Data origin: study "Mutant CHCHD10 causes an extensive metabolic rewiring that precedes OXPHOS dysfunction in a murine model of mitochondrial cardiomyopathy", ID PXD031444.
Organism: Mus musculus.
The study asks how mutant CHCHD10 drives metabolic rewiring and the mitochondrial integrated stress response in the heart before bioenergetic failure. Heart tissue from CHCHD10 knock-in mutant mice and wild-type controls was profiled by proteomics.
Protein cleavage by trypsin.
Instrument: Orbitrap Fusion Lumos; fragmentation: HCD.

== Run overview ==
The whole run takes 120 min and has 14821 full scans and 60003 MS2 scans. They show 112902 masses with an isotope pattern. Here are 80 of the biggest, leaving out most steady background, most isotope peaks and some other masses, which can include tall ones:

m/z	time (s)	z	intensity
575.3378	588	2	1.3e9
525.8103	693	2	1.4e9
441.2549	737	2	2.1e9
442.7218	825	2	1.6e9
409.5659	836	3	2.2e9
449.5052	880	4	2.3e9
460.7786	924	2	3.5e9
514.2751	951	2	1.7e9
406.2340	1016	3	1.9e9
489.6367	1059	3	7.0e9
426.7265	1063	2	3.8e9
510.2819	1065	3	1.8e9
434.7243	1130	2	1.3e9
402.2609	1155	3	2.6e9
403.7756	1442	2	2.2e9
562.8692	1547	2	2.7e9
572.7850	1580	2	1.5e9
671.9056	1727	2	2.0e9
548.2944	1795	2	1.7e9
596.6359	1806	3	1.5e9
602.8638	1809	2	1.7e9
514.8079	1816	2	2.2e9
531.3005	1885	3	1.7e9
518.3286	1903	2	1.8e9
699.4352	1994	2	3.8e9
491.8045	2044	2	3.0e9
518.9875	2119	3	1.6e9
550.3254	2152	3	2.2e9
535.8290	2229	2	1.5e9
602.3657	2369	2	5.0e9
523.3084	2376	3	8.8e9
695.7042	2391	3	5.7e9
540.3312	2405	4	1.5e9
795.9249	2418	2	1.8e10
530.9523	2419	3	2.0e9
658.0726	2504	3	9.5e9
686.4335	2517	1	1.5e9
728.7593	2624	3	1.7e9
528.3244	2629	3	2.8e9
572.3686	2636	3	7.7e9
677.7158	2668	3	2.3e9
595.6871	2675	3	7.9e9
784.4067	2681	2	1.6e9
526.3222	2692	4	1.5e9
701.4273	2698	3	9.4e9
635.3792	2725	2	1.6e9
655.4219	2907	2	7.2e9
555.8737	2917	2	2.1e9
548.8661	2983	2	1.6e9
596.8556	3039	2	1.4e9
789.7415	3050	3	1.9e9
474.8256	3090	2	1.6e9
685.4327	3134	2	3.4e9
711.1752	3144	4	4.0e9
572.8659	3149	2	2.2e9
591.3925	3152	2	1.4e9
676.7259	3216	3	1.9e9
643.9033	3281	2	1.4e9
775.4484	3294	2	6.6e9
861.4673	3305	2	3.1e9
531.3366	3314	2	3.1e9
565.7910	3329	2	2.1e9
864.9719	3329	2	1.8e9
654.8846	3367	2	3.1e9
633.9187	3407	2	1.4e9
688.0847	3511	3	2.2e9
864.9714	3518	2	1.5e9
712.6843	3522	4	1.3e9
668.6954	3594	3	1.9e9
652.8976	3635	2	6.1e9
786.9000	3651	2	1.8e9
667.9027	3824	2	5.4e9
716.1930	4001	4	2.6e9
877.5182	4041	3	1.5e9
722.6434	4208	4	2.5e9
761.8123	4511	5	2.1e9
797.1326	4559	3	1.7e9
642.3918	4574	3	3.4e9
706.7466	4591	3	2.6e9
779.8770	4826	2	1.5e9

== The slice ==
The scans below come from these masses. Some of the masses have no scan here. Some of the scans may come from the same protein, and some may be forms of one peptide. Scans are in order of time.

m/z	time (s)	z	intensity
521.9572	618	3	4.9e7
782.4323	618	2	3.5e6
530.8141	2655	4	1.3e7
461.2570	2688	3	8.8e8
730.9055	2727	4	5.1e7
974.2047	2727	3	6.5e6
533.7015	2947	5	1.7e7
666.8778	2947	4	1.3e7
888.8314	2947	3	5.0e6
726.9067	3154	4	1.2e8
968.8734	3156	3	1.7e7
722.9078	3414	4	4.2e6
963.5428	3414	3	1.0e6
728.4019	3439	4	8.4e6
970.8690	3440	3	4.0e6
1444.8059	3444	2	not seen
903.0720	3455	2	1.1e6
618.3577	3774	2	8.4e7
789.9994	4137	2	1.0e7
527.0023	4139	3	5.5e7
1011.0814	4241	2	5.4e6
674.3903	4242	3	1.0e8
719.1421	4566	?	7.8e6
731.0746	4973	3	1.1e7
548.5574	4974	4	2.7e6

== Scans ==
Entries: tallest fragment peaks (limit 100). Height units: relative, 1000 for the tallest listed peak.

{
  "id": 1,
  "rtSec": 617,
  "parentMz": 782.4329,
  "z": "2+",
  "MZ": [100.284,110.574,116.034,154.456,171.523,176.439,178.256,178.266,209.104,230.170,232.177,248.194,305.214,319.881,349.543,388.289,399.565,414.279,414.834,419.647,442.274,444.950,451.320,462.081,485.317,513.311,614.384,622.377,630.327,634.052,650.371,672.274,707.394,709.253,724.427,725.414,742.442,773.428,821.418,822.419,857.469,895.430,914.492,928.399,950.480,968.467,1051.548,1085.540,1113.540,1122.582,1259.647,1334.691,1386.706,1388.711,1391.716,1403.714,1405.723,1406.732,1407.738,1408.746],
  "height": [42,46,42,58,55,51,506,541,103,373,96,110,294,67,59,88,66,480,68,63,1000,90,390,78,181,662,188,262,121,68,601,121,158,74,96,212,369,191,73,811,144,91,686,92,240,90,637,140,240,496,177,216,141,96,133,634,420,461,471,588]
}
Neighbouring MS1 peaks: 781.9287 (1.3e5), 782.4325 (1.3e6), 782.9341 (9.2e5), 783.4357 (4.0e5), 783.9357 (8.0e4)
Potential peptides:
#1 (tmtpro)-HAHGDQYK(tmtpro) (prob. 99%)
Fragment annotation:
- AH internal, 209.104
- whole tag, 305.214
- a1, 414.279
- b1, 442.274
- y1, 451.320
- a2, 485.317
- b2, 513.311
- y2, 614.384
- a3, 622.377
- b3, 650.371
- b4, 707.394
- y3-H2O, 724.427
- y3-NH3, 725.414
- y3, 742.442
- precursor-H2O 2+, 773.428
- b5, 822.419
- y4, 857.469
- y5, 914.492
- b6, 950.480
- y6, 1051.548
- a7, 1085.540
- b7, 1113.540
- y7, 1122.582

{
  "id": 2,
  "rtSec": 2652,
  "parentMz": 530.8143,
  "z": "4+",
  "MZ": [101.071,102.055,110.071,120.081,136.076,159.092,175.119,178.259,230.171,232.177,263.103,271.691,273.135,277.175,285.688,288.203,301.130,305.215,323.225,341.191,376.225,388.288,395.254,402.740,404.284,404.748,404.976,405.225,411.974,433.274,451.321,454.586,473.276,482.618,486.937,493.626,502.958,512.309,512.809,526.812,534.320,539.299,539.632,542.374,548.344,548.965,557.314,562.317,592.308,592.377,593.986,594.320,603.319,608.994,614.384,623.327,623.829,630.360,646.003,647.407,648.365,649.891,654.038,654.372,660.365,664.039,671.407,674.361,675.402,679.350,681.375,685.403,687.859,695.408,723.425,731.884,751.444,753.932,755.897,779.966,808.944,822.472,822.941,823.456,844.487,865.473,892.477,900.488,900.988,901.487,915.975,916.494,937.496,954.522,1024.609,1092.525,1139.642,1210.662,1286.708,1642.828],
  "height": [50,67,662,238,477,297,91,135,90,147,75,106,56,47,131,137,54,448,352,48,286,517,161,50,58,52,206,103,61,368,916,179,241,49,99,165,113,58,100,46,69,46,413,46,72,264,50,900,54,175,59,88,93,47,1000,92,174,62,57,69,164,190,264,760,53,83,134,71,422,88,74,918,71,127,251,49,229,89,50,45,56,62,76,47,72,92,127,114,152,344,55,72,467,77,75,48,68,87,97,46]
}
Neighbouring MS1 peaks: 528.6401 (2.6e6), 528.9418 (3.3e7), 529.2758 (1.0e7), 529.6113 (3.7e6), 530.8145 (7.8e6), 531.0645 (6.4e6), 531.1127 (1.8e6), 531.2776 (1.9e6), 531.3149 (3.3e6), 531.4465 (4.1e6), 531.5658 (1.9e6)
Potential peptides:
#1 (tmtpro)-QEIFDK(tmtpro)HYK(tmtpro) (prob. 99%)
Fragment annotation:
- Imm-Q, 101.071
- Imm-E, 102.055
- Imm-H, 110.071
- Imm-F, 120.081
- Imm-Y, 136.076
- FD internal, 263.103
- HY-CO internal, 273.135
- HY internal, 301.130
- whole tag, 305.215
- y3 2+, 376.225
- y4 3+, 395.254
- b1, 433.274
- y1, 451.321
- y6 3+, 482.618
- b7 3+, 502.958
- a2, 534.320
- b8 3+, 557.314
- b2, 562.317
- y4 2+, 592.377
- y2, 614.384
- a3, 647.407
- y5 2+, 649.891
- b3, 675.402
- b6 2+, 685.403
- FDK(tmtpro) internal, 695.408
- y6 2+, 723.425
- y3, 751.444
- b7 2+, 753.932
- y7 2+, 779.966
- b4, 822.472
- y8 2+, 844.487
- b5, 937.496

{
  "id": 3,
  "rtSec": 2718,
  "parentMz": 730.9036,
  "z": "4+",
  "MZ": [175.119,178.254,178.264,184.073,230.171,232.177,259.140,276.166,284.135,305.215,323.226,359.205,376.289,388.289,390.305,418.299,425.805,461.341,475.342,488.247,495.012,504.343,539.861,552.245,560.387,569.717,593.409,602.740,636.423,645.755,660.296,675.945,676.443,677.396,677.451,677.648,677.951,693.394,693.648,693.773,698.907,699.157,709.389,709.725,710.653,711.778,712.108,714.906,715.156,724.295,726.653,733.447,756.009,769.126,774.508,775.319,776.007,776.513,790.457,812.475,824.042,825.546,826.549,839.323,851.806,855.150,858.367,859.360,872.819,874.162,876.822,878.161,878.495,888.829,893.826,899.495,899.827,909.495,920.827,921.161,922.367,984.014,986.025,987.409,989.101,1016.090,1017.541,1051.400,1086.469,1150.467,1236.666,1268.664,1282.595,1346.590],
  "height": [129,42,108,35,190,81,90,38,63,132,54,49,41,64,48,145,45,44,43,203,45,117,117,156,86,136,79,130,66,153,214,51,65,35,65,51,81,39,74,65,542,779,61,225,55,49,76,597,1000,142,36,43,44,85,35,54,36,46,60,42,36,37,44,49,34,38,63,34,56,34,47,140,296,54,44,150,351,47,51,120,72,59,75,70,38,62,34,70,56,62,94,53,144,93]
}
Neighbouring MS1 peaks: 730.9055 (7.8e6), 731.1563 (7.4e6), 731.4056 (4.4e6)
Potential peptides:
#1 (tmtpro)-IK(tmtpro)VEK(tmtpro)PVVEM(ox)DGDEM(ox)TR (prob. 99%)
Fragment annotation:
- y1, 175.119
- y2-NH3, 259.140
- y2, 276.166
- whole tag, 305.215
- y3-CH4SO, 359.205
- a1, 390.305
- b1, 418.299
- b2 2+, 425.805
- b3 2+, 475.342
- y4-CH4SO, 488.247
- b5 3+, 504.343
- b4 2+, 539.861
- y4, 552.245
- b7 3+, 569.717
- b8 3+, 602.740
- b9 3+, 645.755
- y6-CH4SO, 660.296
- precursor-CH4SO 4+, 714.906
- precursor-CH4SO 4+ 13C, 715.156
- y6, 724.295
- precursor-NH3 4+, 726.653
- b5 2+, 756.009
- y7-CH4SO, 775.319
- b13 3+, 790.457
- y7, 839.323
- y9-CH4SO, 1051.400
- y10-CH4SO, 1150.467
- y12-CH4SO, 1346.590

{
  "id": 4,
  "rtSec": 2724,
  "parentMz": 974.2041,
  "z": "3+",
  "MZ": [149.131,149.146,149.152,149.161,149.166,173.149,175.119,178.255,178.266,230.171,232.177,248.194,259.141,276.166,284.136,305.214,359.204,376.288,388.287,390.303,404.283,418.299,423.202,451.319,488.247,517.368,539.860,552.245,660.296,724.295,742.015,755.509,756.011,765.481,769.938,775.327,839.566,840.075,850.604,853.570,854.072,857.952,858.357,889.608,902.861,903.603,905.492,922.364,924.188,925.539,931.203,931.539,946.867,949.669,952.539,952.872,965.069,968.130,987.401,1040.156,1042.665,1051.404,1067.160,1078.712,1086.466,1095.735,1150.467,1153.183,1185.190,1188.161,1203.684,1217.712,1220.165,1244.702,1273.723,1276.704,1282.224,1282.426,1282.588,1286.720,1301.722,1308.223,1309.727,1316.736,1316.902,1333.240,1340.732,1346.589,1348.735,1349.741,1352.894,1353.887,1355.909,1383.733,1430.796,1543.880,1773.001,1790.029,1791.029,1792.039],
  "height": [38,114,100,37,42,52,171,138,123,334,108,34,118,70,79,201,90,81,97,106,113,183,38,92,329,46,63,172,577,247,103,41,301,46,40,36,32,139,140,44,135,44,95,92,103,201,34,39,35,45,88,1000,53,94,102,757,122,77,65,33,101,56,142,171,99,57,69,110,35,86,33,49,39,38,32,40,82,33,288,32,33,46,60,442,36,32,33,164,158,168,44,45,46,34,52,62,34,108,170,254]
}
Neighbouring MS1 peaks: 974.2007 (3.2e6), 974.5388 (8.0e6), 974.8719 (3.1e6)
The same neutral mass as scan 3, in a different charge state and at about the same time. The peaks in common include that scan's b1, b4 2+, b5 2+, y1, y2, y4 and y6.
Potential peptides:
#1 (tmtpro)-IK(tmtpro)VEK(tmtpro)PVVEM(ox)DGDEM(ox)TR (prob. 99%)
Fragment annotation:
- y1, 175.119
- y2-NH3, 259.141
- y2, 276.166
- whole tag, 305.214
- y3-CH4SO, 359.204
- a1, 390.303
- b1, 418.299
- y3, 423.202
- y4-CH4SO, 488.247
- b4 2+, 539.860
- y4, 552.245
- y6-CH4SO, 660.296
- y6, 724.295
- b5 2+, 756.011
- y7-CH4SO, 775.327
- b2, 850.604
- b7 2+, 854.072
- b8 2+, 903.603
- y8-CH4SO, 922.364
- b3, 949.669
- precursor-CH4SO 3+, 952.872
- b9 2+, 968.130
- y9-CH4SO, 1051.404
- b4, 1078.712
- y10-CH4SO, 1150.467
- b13 2+, 1185.190
- y12-CH4SO, 1346.589

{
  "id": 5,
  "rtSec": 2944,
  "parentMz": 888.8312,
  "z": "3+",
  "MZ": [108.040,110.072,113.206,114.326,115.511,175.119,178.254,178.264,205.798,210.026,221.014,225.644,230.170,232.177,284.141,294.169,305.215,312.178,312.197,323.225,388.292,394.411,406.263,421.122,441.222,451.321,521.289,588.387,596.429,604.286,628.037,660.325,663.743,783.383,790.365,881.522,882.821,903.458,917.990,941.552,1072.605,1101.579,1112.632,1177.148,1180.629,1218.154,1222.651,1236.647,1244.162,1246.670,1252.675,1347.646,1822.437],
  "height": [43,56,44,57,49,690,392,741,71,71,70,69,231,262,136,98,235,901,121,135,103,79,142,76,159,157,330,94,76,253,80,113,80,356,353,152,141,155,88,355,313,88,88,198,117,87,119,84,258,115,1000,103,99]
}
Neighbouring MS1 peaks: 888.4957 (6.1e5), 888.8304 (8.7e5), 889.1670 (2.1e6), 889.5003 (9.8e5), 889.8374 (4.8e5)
Potential peptides:
#1 (tmtpro)-TDFDK(tmtpro)NK(tmtpro)IWYEHR (prob. 99%)
Fragment annotation:
- Imm-H, 110.072
- y1, 175.119
- y2-H2O, 294.169
- whole tag, 305.215
- y2, 312.178
- b1, 406.263
- y3, 441.222
- b2, 521.289
- y4, 604.286
- b4, 783.383
- y5, 790.365
- b7 2+, 881.522
- precursor-H2O 3+, 882.821
- y6, 903.458
- y9 2+, 941.552
- y11 2+, 1072.605
- b10 2+, 1112.632
- b11 2+, 1177.148

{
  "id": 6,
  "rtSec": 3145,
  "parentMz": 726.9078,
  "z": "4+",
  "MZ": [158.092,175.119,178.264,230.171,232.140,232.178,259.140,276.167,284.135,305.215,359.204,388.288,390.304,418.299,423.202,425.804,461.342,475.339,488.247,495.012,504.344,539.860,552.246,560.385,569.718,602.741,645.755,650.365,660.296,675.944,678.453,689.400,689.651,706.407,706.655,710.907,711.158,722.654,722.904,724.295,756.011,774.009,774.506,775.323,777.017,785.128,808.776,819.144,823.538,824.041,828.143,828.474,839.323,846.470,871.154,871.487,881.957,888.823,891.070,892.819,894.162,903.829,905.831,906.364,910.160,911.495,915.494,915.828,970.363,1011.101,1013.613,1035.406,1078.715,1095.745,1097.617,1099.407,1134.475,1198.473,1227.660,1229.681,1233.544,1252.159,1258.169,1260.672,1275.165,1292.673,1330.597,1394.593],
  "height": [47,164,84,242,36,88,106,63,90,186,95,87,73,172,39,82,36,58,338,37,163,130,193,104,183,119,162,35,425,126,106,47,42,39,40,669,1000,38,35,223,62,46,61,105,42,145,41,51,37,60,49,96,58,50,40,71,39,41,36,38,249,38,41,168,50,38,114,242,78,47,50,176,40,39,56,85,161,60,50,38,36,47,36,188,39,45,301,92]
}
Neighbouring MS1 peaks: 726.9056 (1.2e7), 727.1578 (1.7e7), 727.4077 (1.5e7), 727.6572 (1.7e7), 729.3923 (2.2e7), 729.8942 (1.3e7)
Compared with scan 3, the neutral mass is about 15.98 Da lighter. Recurring here: that scan's b7 3+, b8 3+, b9 3+, y1, y2, y4, y6 and y7. Moved by the same mass, divided by the ion's charge: that scan's b13 3+ to 785.128.
Potential peptides:
#1 (tmtpro)-IK(tmtpro)VEK(tmtpro)PVVEMDGDEM(ox)TR (prob. 99%)
Fragment annotation:
- y1-NH3, 158.092
- y1, 175.119
- y2-NH3, 259.140
- y2, 276.167
- whole tag, 305.215
- y3-CH4SO, 359.204
- a1, 390.304
- b1, 418.299
- y3, 423.202
- b2 2+, 425.804
- b3 2+, 475.339
- y4-CH4SO, 488.247
- b5 3+, 504.344
- b4 2+, 539.860
- y4, 552.246
- b7 3+, 569.718
- b8 3+, 602.741
- b9 3+, 645.755
- y6-CH4SO, 660.296
- precursor-CH4SO 4+, 710.907
- precursor-CH4SO 4+ 13C, 711.158
- precursor-NH3 4+, 722.654
- precursor-NH3 4+ 13C, 722.904
- y6, 724.295
- b5 2+, 756.011
- y7-CH4SO, 775.323
- b13 3+, 785.128
- b14 3+, 828.143
- b14 3+ 13C, 828.474
- y7, 839.323
- y8-CH4SO, 906.364
- y8, 970.363
- y9-CH4SO, 1035.406
- b4, 1078.715
- y9, 1099.407
- y10-CH4SO, 1134.475
- y10, 1198.473
- y11-CH4SO, 1233.544
- y12-CH4SO, 1330.597
- y12, 1394.593

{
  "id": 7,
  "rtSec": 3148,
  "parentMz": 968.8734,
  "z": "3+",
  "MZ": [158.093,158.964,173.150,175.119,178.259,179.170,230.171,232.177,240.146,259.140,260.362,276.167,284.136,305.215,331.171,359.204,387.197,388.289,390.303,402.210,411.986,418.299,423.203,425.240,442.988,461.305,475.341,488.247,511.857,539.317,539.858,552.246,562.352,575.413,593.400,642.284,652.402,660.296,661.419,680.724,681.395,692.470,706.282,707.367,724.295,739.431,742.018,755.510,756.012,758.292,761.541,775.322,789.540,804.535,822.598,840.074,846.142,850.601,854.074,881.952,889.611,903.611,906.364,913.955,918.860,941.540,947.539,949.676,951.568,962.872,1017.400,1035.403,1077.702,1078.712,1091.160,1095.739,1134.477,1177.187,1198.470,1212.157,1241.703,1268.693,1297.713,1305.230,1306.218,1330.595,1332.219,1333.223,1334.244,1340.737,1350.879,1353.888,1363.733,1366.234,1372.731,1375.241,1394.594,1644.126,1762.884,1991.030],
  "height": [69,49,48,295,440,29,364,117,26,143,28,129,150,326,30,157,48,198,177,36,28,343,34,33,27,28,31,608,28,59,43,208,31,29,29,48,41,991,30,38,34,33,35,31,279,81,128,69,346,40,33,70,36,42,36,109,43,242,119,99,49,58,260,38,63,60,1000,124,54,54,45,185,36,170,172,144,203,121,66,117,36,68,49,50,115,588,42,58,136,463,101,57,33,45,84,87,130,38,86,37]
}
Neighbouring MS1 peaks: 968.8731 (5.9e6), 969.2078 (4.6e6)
The same neutral mass as scan 6, at another charge and at about the same time. Shared peaks include scan 6's b5 2+, y1, y2, y3, y4, y6, y10 and y12.
Potential peptides:
#1 (tmtpro)-IK(tmtpro)VEK(tmtpro)PVVEMDGDEM(ox)TR (prob. 99%)
Fragment annotation:
- y1-NH3, 158.093
- y1, 175.119
- y2-NH3, 259.140
- y2, 276.167
- whole tag, 305.215
- y3-CH4SO, 359.204
- a1, 390.303
- b1, 418.299
- y3, 423.203
- PVVE internal, 425.240
- b3 2+, 475.341
- y4-CH4SO, 488.247
- b4 2+, 539.858
- y4, 552.246
- y6-CH4SO, 660.296
- K(tmtpro)VE internal, 661.419
- y6-H2O, 706.282
- y6, 724.295
- b5 2+, 756.012
- y7-CH4SO, 775.322
- b6 2+, 804.535
- a2, 822.598
- b2, 850.601
- b7 2+, 854.074
- y13-CH4SO 2+, 881.952
- b8 2+, 903.611
- y8-CH4SO, 906.364
- y13 2+, 913.955
- precursor-CH4SO 3+, 947.539
- b3, 949.676
- precursor-H2O 3+, 962.872
- y9-CH4SO, 1035.403
- b4, 1078.712
- b11 2+, 1091.160
- y10-CH4SO, 1134.477
- b13 2+, 1177.187
- y10, 1198.470
- b14 2+, 1241.703
- b15-H2O 2+, 1306.218
- y12-CH4SO, 1330.595
- y12, 1394.594

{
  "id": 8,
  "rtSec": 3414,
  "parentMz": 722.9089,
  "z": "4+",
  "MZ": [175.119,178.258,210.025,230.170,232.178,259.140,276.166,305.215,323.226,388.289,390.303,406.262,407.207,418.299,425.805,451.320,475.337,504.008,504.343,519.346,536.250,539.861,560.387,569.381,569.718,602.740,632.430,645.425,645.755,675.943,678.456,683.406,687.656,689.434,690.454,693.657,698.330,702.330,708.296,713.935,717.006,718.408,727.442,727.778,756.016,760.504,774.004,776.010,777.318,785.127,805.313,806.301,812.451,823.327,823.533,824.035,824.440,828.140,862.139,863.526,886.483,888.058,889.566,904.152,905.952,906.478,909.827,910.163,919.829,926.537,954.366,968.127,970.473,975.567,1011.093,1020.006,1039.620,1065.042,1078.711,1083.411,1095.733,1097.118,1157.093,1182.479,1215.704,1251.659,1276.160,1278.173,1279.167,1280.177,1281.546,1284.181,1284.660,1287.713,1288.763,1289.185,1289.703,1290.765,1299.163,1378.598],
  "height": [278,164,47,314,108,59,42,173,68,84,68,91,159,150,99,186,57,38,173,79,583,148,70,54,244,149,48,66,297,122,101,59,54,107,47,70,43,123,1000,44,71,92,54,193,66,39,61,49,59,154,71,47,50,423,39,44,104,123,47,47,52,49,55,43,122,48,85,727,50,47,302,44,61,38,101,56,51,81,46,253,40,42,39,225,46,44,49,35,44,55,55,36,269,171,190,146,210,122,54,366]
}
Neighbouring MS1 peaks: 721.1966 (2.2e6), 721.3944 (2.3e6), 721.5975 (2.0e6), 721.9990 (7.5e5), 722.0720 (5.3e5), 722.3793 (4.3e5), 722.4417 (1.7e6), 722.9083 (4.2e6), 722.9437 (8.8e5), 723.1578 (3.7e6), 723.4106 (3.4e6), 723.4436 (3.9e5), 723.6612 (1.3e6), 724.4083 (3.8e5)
Against scan 7, this peptide measures about 15.99 Da lighter. Recurring here: that scan's b1, b3 2+, b4, b4 2+, b5 2+, y1 and y2. Moved by the same mass: scan 7's y3 to 407.207, y4 to 536.250, y6 to 708.296, y10 to 1182.479, y12 to 1378.598.
Potential peptides:
#1 (tmtpro)-IK(tmtpro)VEK(tmtpro)PVVEMDGDEMTR (prob. 99%)
Fragment annotation:
- y1, 175.119
- y2-NH3, 259.140
- y2, 276.166
- whole tag, 305.215
- a1, 390.303
- y3, 407.207
- b1, 418.299
- b2 2+, 425.805
- b3 2+, 475.337
- b5 3+, 504.343
- y4, 536.250
- b4 2+, 539.861
- b7 3+, 569.718
- b8 3+, 602.740
- b9 3+, 645.755
- b10 3+, 689.434
- y6, 708.296
- precursor-H2O 4+, 718.408
- b11 3+, 727.778
- b5 2+, 756.016
- b13 3+, 785.127
- y7-H2O, 805.313
- y7-NH3, 806.301
- y7, 823.327
- y16 3+, 824.440
- b14 3+, 828.140
- y13 2+, 905.952
- y8, 954.366
- b9 2+, 968.127
- y14 2+, 970.473
- y15 2+, 1020.006
- b4, 1078.711
- y9, 1083.411
- y10, 1182.479
- y11, 1281.546
- y12, 1378.598

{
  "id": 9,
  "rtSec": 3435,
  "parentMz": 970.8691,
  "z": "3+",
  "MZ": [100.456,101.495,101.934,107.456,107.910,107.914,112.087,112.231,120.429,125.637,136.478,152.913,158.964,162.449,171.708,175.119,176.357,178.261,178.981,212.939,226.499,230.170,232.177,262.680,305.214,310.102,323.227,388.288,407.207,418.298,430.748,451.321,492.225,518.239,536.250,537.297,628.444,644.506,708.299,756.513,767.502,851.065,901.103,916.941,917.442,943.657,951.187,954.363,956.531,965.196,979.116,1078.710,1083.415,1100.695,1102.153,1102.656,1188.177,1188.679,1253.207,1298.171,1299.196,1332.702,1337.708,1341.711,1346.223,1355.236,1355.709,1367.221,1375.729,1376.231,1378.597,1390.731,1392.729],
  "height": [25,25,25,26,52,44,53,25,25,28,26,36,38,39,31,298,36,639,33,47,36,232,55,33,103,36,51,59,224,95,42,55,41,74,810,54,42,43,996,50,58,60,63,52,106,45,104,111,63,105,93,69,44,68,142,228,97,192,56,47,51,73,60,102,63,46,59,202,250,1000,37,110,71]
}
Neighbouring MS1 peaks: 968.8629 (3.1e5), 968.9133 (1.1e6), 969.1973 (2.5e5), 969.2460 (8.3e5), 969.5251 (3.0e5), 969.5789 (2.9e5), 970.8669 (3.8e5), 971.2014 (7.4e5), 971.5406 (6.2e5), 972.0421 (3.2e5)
Relative to scan 8, the neutral mass is about 21.98 Da heavier. Shared peaks include scan 8's b1, y1, y3, y4, y6, y8, y9 and y12. Moved by the same mass, divided by the ion's charge: scan 8's b4 to 1100.695, b9 2+ to 979.116.
Potential peptides:
#1 (tmtpro)-IK(tmtpro)VEK(tmtpro)PVVEMDGDEMTR, carrying a sodium ion in place of a proton (+21.982 Da) at an undetermined site (prob. 90%)
Fragment annotation:
- Imm-R-NH3, 112.087
- y1, 175.119
- whole tag, 305.214
- y3, 407.207
- b1, 418.298
- y4-H2O, 518.239
- y4, 536.250
- y6, 708.299
- y8, 954.363
- precursor-NH3 3+, 965.196
- b9 2+, 979.116
- y9, 1083.415
- b4, 1100.695
- b11 2+, 1102.153
- b11 2+ 13C, 1102.656
- b13 2+, 1188.177
- b13 2+ 13C, 1188.679
- y12, 1378.597

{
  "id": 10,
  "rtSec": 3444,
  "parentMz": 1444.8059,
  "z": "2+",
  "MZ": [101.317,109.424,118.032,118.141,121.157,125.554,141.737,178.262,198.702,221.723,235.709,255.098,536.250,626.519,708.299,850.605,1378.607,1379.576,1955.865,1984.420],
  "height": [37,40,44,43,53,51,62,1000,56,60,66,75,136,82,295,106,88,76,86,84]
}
Same neutral mass as scan 8, in a different charge state and at about the same time. Shared peaks include that scan's y4, y6 and y12.
Potential peptides:
#1 (tmtpro)-IK(tmtpro)VEK(tmtpro)PVVEMDGDEMTR (prob. 90%)
Fragment annotation:
- y4, 536.250
- y6, 708.299
- b2, 850.605
- y12, 1378.607

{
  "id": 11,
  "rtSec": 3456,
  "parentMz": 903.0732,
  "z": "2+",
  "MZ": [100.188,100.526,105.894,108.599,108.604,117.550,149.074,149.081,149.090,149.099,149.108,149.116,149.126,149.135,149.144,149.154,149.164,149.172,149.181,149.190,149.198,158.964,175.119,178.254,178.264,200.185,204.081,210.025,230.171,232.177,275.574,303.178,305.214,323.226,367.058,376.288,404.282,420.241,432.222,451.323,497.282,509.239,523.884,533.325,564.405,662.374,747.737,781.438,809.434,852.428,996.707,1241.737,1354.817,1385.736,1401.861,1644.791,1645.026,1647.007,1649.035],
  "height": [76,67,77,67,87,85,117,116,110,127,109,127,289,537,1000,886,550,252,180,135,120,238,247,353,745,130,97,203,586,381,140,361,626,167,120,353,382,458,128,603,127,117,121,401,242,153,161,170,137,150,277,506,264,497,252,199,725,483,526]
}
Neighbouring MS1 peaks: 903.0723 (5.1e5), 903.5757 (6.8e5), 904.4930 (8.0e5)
Potential peptides:
#1 (tmtpro)-VEEFK(tmtpro)LK(tmtpro) (prob. 98%)
Fragment annotation:
- whole tag, 305.214
- a1, 376.288
- b1, 404.282
- y1, 451.323
- b2, 533.325
- y2, 564.405
- b3, 662.374
- a4, 781.438
- b4, 809.434
- y3, 996.707
- b5, 1241.737
- b6, 1354.817
- y6, 1401.861

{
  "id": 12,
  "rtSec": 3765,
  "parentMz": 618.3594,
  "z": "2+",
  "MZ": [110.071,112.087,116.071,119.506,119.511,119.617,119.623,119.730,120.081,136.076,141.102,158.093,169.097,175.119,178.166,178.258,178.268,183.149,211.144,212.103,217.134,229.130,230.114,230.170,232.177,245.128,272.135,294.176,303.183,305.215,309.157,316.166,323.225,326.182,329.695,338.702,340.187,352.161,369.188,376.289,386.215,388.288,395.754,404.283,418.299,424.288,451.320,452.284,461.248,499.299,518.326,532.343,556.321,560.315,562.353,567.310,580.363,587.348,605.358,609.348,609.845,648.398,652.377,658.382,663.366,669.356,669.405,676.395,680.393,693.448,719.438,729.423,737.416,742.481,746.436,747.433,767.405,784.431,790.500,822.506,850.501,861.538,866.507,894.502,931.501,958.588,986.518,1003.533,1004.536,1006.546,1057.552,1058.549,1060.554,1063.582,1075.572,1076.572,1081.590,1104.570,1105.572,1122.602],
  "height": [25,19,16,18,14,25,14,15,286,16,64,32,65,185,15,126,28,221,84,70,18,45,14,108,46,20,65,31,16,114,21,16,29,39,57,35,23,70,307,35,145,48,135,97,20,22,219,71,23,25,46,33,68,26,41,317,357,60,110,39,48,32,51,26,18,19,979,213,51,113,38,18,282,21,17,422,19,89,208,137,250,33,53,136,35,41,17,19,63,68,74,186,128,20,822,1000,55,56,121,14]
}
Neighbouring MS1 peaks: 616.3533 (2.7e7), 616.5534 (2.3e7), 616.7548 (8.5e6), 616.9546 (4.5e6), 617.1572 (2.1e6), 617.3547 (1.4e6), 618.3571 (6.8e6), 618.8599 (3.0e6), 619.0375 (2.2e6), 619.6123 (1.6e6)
Potential peptides:
#1 (tmtpro)-FDLGLPNR (prob. 99%)
Fragment annotation:
- Imm-R-NH3, 112.087
- Imm-F, 120.081
- y1-NH3, 158.093
- y1, 175.119
- y2-NH3, 272.135
- whole tag, 305.215
- y3-NH3, 369.188
- y3, 386.215
- a1, 424.288
- b1, 452.284
- y4, 499.299
- y5, 556.321
- b2, 567.310
- precursor-H2O 2+, 609.348
- precursor-NH3 2+, 609.845
- y6-NH3, 652.377
- y6, 669.405
- b3, 680.393
- b4, 737.416
- y7-NH3, 767.405
- y7, 784.431
- a5, 822.506
- b5, 850.501

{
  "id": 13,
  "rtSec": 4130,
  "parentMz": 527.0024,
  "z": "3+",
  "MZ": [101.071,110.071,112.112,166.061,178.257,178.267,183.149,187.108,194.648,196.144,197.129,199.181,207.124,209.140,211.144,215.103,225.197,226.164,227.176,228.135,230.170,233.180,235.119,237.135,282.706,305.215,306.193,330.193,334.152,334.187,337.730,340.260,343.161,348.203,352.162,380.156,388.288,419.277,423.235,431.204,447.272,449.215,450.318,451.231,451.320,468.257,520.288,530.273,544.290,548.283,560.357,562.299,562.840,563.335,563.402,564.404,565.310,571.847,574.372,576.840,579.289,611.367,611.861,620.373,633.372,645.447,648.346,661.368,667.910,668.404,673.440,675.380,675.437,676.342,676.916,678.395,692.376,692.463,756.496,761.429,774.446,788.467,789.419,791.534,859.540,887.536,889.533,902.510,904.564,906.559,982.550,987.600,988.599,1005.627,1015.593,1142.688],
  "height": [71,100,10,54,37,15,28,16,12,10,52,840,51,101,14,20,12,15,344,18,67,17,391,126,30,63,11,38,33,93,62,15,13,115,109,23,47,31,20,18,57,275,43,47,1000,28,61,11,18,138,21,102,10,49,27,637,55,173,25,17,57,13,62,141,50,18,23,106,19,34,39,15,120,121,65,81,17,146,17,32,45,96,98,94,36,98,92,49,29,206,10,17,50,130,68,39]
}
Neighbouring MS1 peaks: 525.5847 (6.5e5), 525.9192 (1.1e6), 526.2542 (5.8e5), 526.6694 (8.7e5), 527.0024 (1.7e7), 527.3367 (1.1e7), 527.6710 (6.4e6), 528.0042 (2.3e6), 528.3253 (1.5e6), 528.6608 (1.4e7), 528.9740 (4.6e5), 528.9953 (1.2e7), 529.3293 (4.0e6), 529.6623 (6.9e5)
Potential peptides:
#1 LILPHVDVQLK(tmtpro) (prob. 99%)
Fragment annotation:
- Imm-Q, 101.071
- Imm-H, 110.071
- LP-CO internal, 183.149
- VD-CO internal, 187.108
- a2, 199.181
- PH-CO internal, 207.124
- HV-CO internal, 209.140
- LP internal, 211.144
- VD internal, 215.103
- y1 2+, 226.164
- b2, 227.176
- VQ internal, 228.135
- PH internal, 235.119
- HV internal, 237.135
- y2 2+, 282.706
- whole tag, 305.215
- PHV internal, 334.187
- b3, 340.260
- DVQ internal, 343.161
- LPH internal, 348.203
- HVD internal, 352.162
- LPHV internal, 447.272
- PHVD internal, 449.215
- HVDV internal, 451.231
- y1, 451.320
- PHVDV internal, 548.283
- y7-H2O 2+, 562.840
- y7-NH3 2+, 563.335
- y2, 564.404
- y7 2+, 571.847
- b5, 574.372
- y8-H2O 2+, 611.367
- y8-NH3 2+, 611.861
- y8 2+, 620.373
- a6, 645.447
- y9-H2O 2+, 667.910
- y9-NH3 2+, 668.404
- b6, 673.440
- y3-NH3, 675.437
- PHVDVQ internal, 676.342
- y9 2+, 676.916
- y3, 692.463
- b7, 788.467
- y4, 791.534
- a8, 859.540
- b8, 887.536
- y5-NH3, 889.533
- y5, 906.559
- a9, 987.600
- y6-NH3, 988.599
- y6, 1005.627
- b9, 1015.593
- y7, 1142.688

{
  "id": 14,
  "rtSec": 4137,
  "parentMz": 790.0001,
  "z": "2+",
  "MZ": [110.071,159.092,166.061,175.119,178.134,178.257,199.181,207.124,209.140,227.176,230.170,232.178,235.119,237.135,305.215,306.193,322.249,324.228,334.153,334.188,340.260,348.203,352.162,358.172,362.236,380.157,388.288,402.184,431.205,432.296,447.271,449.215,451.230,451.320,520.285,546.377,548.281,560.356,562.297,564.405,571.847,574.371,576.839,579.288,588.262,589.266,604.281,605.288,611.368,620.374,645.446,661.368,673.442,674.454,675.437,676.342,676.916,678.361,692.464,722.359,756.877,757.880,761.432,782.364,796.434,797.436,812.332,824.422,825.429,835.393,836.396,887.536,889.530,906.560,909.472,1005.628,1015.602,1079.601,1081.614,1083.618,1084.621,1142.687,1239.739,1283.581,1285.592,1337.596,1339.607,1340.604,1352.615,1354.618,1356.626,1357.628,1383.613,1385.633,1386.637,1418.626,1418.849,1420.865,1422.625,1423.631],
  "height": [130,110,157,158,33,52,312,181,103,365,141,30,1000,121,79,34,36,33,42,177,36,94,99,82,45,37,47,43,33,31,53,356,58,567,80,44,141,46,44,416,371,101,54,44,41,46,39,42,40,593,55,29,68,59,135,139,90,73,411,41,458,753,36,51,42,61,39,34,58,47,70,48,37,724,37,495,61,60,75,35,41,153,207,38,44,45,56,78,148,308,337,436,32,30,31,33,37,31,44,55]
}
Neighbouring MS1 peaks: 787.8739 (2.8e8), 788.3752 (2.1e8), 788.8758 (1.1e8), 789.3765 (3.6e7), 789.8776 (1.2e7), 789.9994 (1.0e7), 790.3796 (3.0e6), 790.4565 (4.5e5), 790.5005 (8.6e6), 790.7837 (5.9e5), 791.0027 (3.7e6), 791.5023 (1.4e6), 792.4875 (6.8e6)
Same neutral mass as scan 13, at another charge and at about the same time. The peaks in common include scan 13's y2, y3, y5, y6, y7, y7 2+, y8 2+ and y9 2+.
Potential peptides:
#1 LILPHVDVQLK(tmtpro) (prob. 99%)
Fragment annotation:
- Imm-H, 110.071
- a2, 199.181
- b2, 227.176
- whole tag, 305.215
- b3-H2O, 322.249
- ILP internal, 324.228
- PHV internal, 334.188
- b3, 340.260
- LPH internal, 348.203
- HVD internal, 352.162
- LPHV internal, 447.271
- PHVD internal, 449.215
- HVDV internal, 451.230
- y1, 451.320
- a5, 546.377
- PHVDV internal, 548.281
- y2, 564.405
- y7 2+, 571.847
- b5, 574.371
- y8-H2O 2+, 611.368
- y8 2+, 620.374
- a6, 645.446
- b6, 673.442
- y3-H2O, 674.454
- y3-NH3, 675.437
- PHVDVQ internal, 676.342
- y9 2+, 676.916
- y3, 692.464
- b8, 887.536
- y5-NH3, 889.530
- y5, 906.560
- y6, 1005.628
- b9, 1015.602
- y7, 1142.687
- y8, 1239.739

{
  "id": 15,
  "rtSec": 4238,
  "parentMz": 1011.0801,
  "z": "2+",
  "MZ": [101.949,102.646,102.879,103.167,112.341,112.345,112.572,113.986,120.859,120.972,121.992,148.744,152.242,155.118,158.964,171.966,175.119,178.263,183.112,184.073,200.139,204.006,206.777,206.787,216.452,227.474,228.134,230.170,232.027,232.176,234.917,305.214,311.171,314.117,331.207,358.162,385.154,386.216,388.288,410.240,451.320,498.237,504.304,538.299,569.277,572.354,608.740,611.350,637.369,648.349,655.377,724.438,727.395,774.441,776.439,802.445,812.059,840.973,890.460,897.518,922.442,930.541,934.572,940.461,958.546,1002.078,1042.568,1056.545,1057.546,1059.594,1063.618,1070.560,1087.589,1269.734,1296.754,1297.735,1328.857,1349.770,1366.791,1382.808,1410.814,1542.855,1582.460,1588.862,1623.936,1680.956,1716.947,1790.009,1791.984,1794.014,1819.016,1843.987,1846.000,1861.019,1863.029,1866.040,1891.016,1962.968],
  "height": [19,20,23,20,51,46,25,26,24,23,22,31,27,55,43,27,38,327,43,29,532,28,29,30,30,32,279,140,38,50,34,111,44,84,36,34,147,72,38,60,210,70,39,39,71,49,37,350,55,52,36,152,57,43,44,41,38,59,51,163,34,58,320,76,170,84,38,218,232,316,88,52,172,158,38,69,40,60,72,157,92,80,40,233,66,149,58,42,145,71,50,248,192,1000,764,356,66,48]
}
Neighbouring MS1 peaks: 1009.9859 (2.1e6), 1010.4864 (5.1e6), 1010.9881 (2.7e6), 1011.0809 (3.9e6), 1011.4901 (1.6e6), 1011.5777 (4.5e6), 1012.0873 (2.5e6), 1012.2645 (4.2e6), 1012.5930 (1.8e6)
Potential peptides:
#1 NILGGTVFREPIIC(cam)K(tmtpro) (prob. 99%)
Fragment annotation:
- a2, 200.139
- b2, 228.134
- whole tag, 305.214
- y1, 451.320
- b6-H2O, 538.299
- y2, 611.350
- b7-H2O, 637.369
- b7, 655.377
- y3, 724.438
- b8, 802.445
- y12 2+, 840.973
- y13 2+, 897.518
- y5, 934.572
- b9, 958.546
- precursor-H2O 2+, 1002.078
- a10, 1059.594
- y6, 1063.618
- b10-NH3, 1070.560
- b10, 1087.589
- a12, 1269.734
- b12, 1297.735
- y8-NH3, 1349.770
- y8, 1366.791
- a13, 1382.808
- b13, 1410.814
- y11, 1623.936
- y12, 1680.956
- y13, 1794.014

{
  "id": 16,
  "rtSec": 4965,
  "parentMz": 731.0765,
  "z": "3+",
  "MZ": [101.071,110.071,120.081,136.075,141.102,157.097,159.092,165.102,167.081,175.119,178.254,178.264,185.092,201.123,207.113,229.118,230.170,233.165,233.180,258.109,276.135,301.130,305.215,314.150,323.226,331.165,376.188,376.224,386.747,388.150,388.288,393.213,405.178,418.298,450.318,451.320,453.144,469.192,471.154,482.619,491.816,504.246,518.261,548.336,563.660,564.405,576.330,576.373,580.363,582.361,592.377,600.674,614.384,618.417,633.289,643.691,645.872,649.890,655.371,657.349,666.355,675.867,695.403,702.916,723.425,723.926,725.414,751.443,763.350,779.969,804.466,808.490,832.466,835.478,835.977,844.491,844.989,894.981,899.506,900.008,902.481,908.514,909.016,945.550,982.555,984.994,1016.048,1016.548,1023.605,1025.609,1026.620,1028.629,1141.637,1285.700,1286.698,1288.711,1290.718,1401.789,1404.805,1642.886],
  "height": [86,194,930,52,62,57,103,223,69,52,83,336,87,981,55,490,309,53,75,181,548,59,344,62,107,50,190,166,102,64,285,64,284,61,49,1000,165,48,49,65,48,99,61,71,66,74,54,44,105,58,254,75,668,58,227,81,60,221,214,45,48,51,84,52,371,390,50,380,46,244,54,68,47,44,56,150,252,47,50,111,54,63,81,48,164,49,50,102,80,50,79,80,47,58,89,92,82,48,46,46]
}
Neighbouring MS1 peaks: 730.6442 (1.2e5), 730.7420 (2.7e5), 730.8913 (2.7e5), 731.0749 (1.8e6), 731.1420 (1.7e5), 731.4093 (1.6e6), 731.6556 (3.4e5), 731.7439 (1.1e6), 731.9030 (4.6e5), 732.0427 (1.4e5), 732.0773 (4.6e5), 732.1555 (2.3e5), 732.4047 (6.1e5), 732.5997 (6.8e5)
Compared with scan 2, this peptide measures about 70.98 Da heavier. Recurring here: that scan's y2, y3, y3 2+, y4 2+, y5 2+, y6 2+, y7 2+ and y8 2+. Moved by the same mass: that scan's b1 to 504.246 (b4 here), b2 to 633.289 (b5 here).
Potential peptides:
#1 DIFQEIFDK(tmtpro)HYK(tmtpro) (prob. 99%)
Fragment annotation:
- Imm-Q, 101.071
- Imm-H, 110.071
- Imm-F, 120.081
- Imm-Y, 136.075
- a2, 201.123
- b2, 229.118
- QE internal, 258.109
- FQ internal, 276.135
- HY internal, 301.130
- whole tag, 305.215
- b3, 376.188
- y3 2+, 376.224
- FQE internal, 405.178
- y1, 451.320
- b4, 504.246
- IFQE internal, 518.261
- DK(tmtpro) internal, 548.336
- y4 2+, 592.377
- y2, 614.384
- b5, 633.289
- y5 2+, 649.890
- FDK(tmtpro) internal, 695.403
- y6 2+, 723.425
- y6 2+ 13C, 723.926
- y3, 751.443
- y7 2+, 779.969
- IFDK(tmtpro) internal, 808.490
- FDK(tmtpro)H internal, 832.466
- y8-H2O 2+, 835.478
- y8-NH3 2+, 835.977
- y8 2+, 844.491
- y8 2+ 13C, 844.989
- y9-H2O 2+, 899.506
- y9-NH3 2+, 900.008
- y9 2+, 908.514
- y9 2+ 13C, 909.016

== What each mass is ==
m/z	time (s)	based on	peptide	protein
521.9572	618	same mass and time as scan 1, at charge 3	(tmtpro)-HAHGDQYK(tmtpro)	Idh2
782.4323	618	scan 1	(tmtpro)-HAHGDQYK(tmtpro)	Idh2
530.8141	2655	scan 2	(tmtpro)-QEIFDK(tmtpro)HYK(tmtpro)	Idh2
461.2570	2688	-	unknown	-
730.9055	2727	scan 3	(tmtpro)-IK(tmtpro)VEK(tmtpro)PVVEM(ox)DGDEM(ox)TR	Idh2
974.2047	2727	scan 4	(tmtpro)-IK(tmtpro)VEK(tmtpro)PVVEM(ox)DGDEM(ox)TR	Idh2
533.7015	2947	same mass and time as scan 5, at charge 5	(tmtpro)-TDFDK(tmtpro)NK(tmtpro)IWYEHR	Idh2
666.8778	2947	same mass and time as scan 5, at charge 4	(tmtpro)-TDFDK(tmtpro)NK(tmtpro)IWYEHR	Idh2
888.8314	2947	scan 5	(tmtpro)-TDFDK(tmtpro)NK(tmtpro)IWYEHR	Idh2
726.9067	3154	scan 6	(tmtpro)-IK(tmtpro)VEK(tmtpro)PVVEMDGDEM(ox)TR	Idh2
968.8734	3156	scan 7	(tmtpro)-IK(tmtpro)VEK(tmtpro)PVVEMDGDEM(ox)TR	Idh2
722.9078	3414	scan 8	(tmtpro)-IK(tmtpro)VEK(tmtpro)PVVEMDGDEMTR	Idh2
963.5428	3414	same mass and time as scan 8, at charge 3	(tmtpro)-IK(tmtpro)VEK(tmtpro)PVVEMDGDEMTR	Idh2
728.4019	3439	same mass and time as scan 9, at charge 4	(tmtpro)-IK(tmtpro)VEK(tmtpro)PVVEMDGDEMTR and a sodium ion in place of a proton (+21.982 Da), position not fixed by the fragments	Idh2
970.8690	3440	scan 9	(tmtpro)-IK(tmtpro)VEK(tmtpro)PVVEMDGDEMTR with a sodium ion in place of a proton (+21.982 Da); the site is not settled	Idh2
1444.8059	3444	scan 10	(tmtpro)-IK(tmtpro)VEK(tmtpro)PVVEMDGDEMTR	Idh2
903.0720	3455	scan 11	(tmtpro)-VEEFK(tmtpro)LK(tmtpro)	Idh2 (or a close relative)
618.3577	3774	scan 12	(tmtpro)-FDLGLPNR	Idh2
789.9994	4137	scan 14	LILPHVDVQLK(tmtpro)	Idh2
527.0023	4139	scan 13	LILPHVDVQLK(tmtpro)	Idh2
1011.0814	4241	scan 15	NILGGTVFREPIIC(cam)K(tmtpro)	Idh2
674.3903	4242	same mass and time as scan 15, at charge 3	NILGGTVFREPIIC(cam)K(tmtpro)	Idh2
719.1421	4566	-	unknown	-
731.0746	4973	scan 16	DIFQEIFDK(tmtpro)HYK(tmtpro)	Idh2
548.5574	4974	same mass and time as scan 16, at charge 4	DIFQEIFDK(tmtpro)HYK(tmtpro)	Idh2

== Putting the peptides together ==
- Scans 1, 2, 3, 4, 5, 6, 7, 8, 9, 10, 11, 12, 13, 14, 15 and 16: 9 peptides of Isocitrate dehydrogenase [NADP], mitochondrial (Idh2, P54071). These scans cover residues 44-60, 70-80, 82-89, 123-129, 141-155, 173-180 and 264-288 of its 452 residues. 1 of the peptides could also come from a close relative.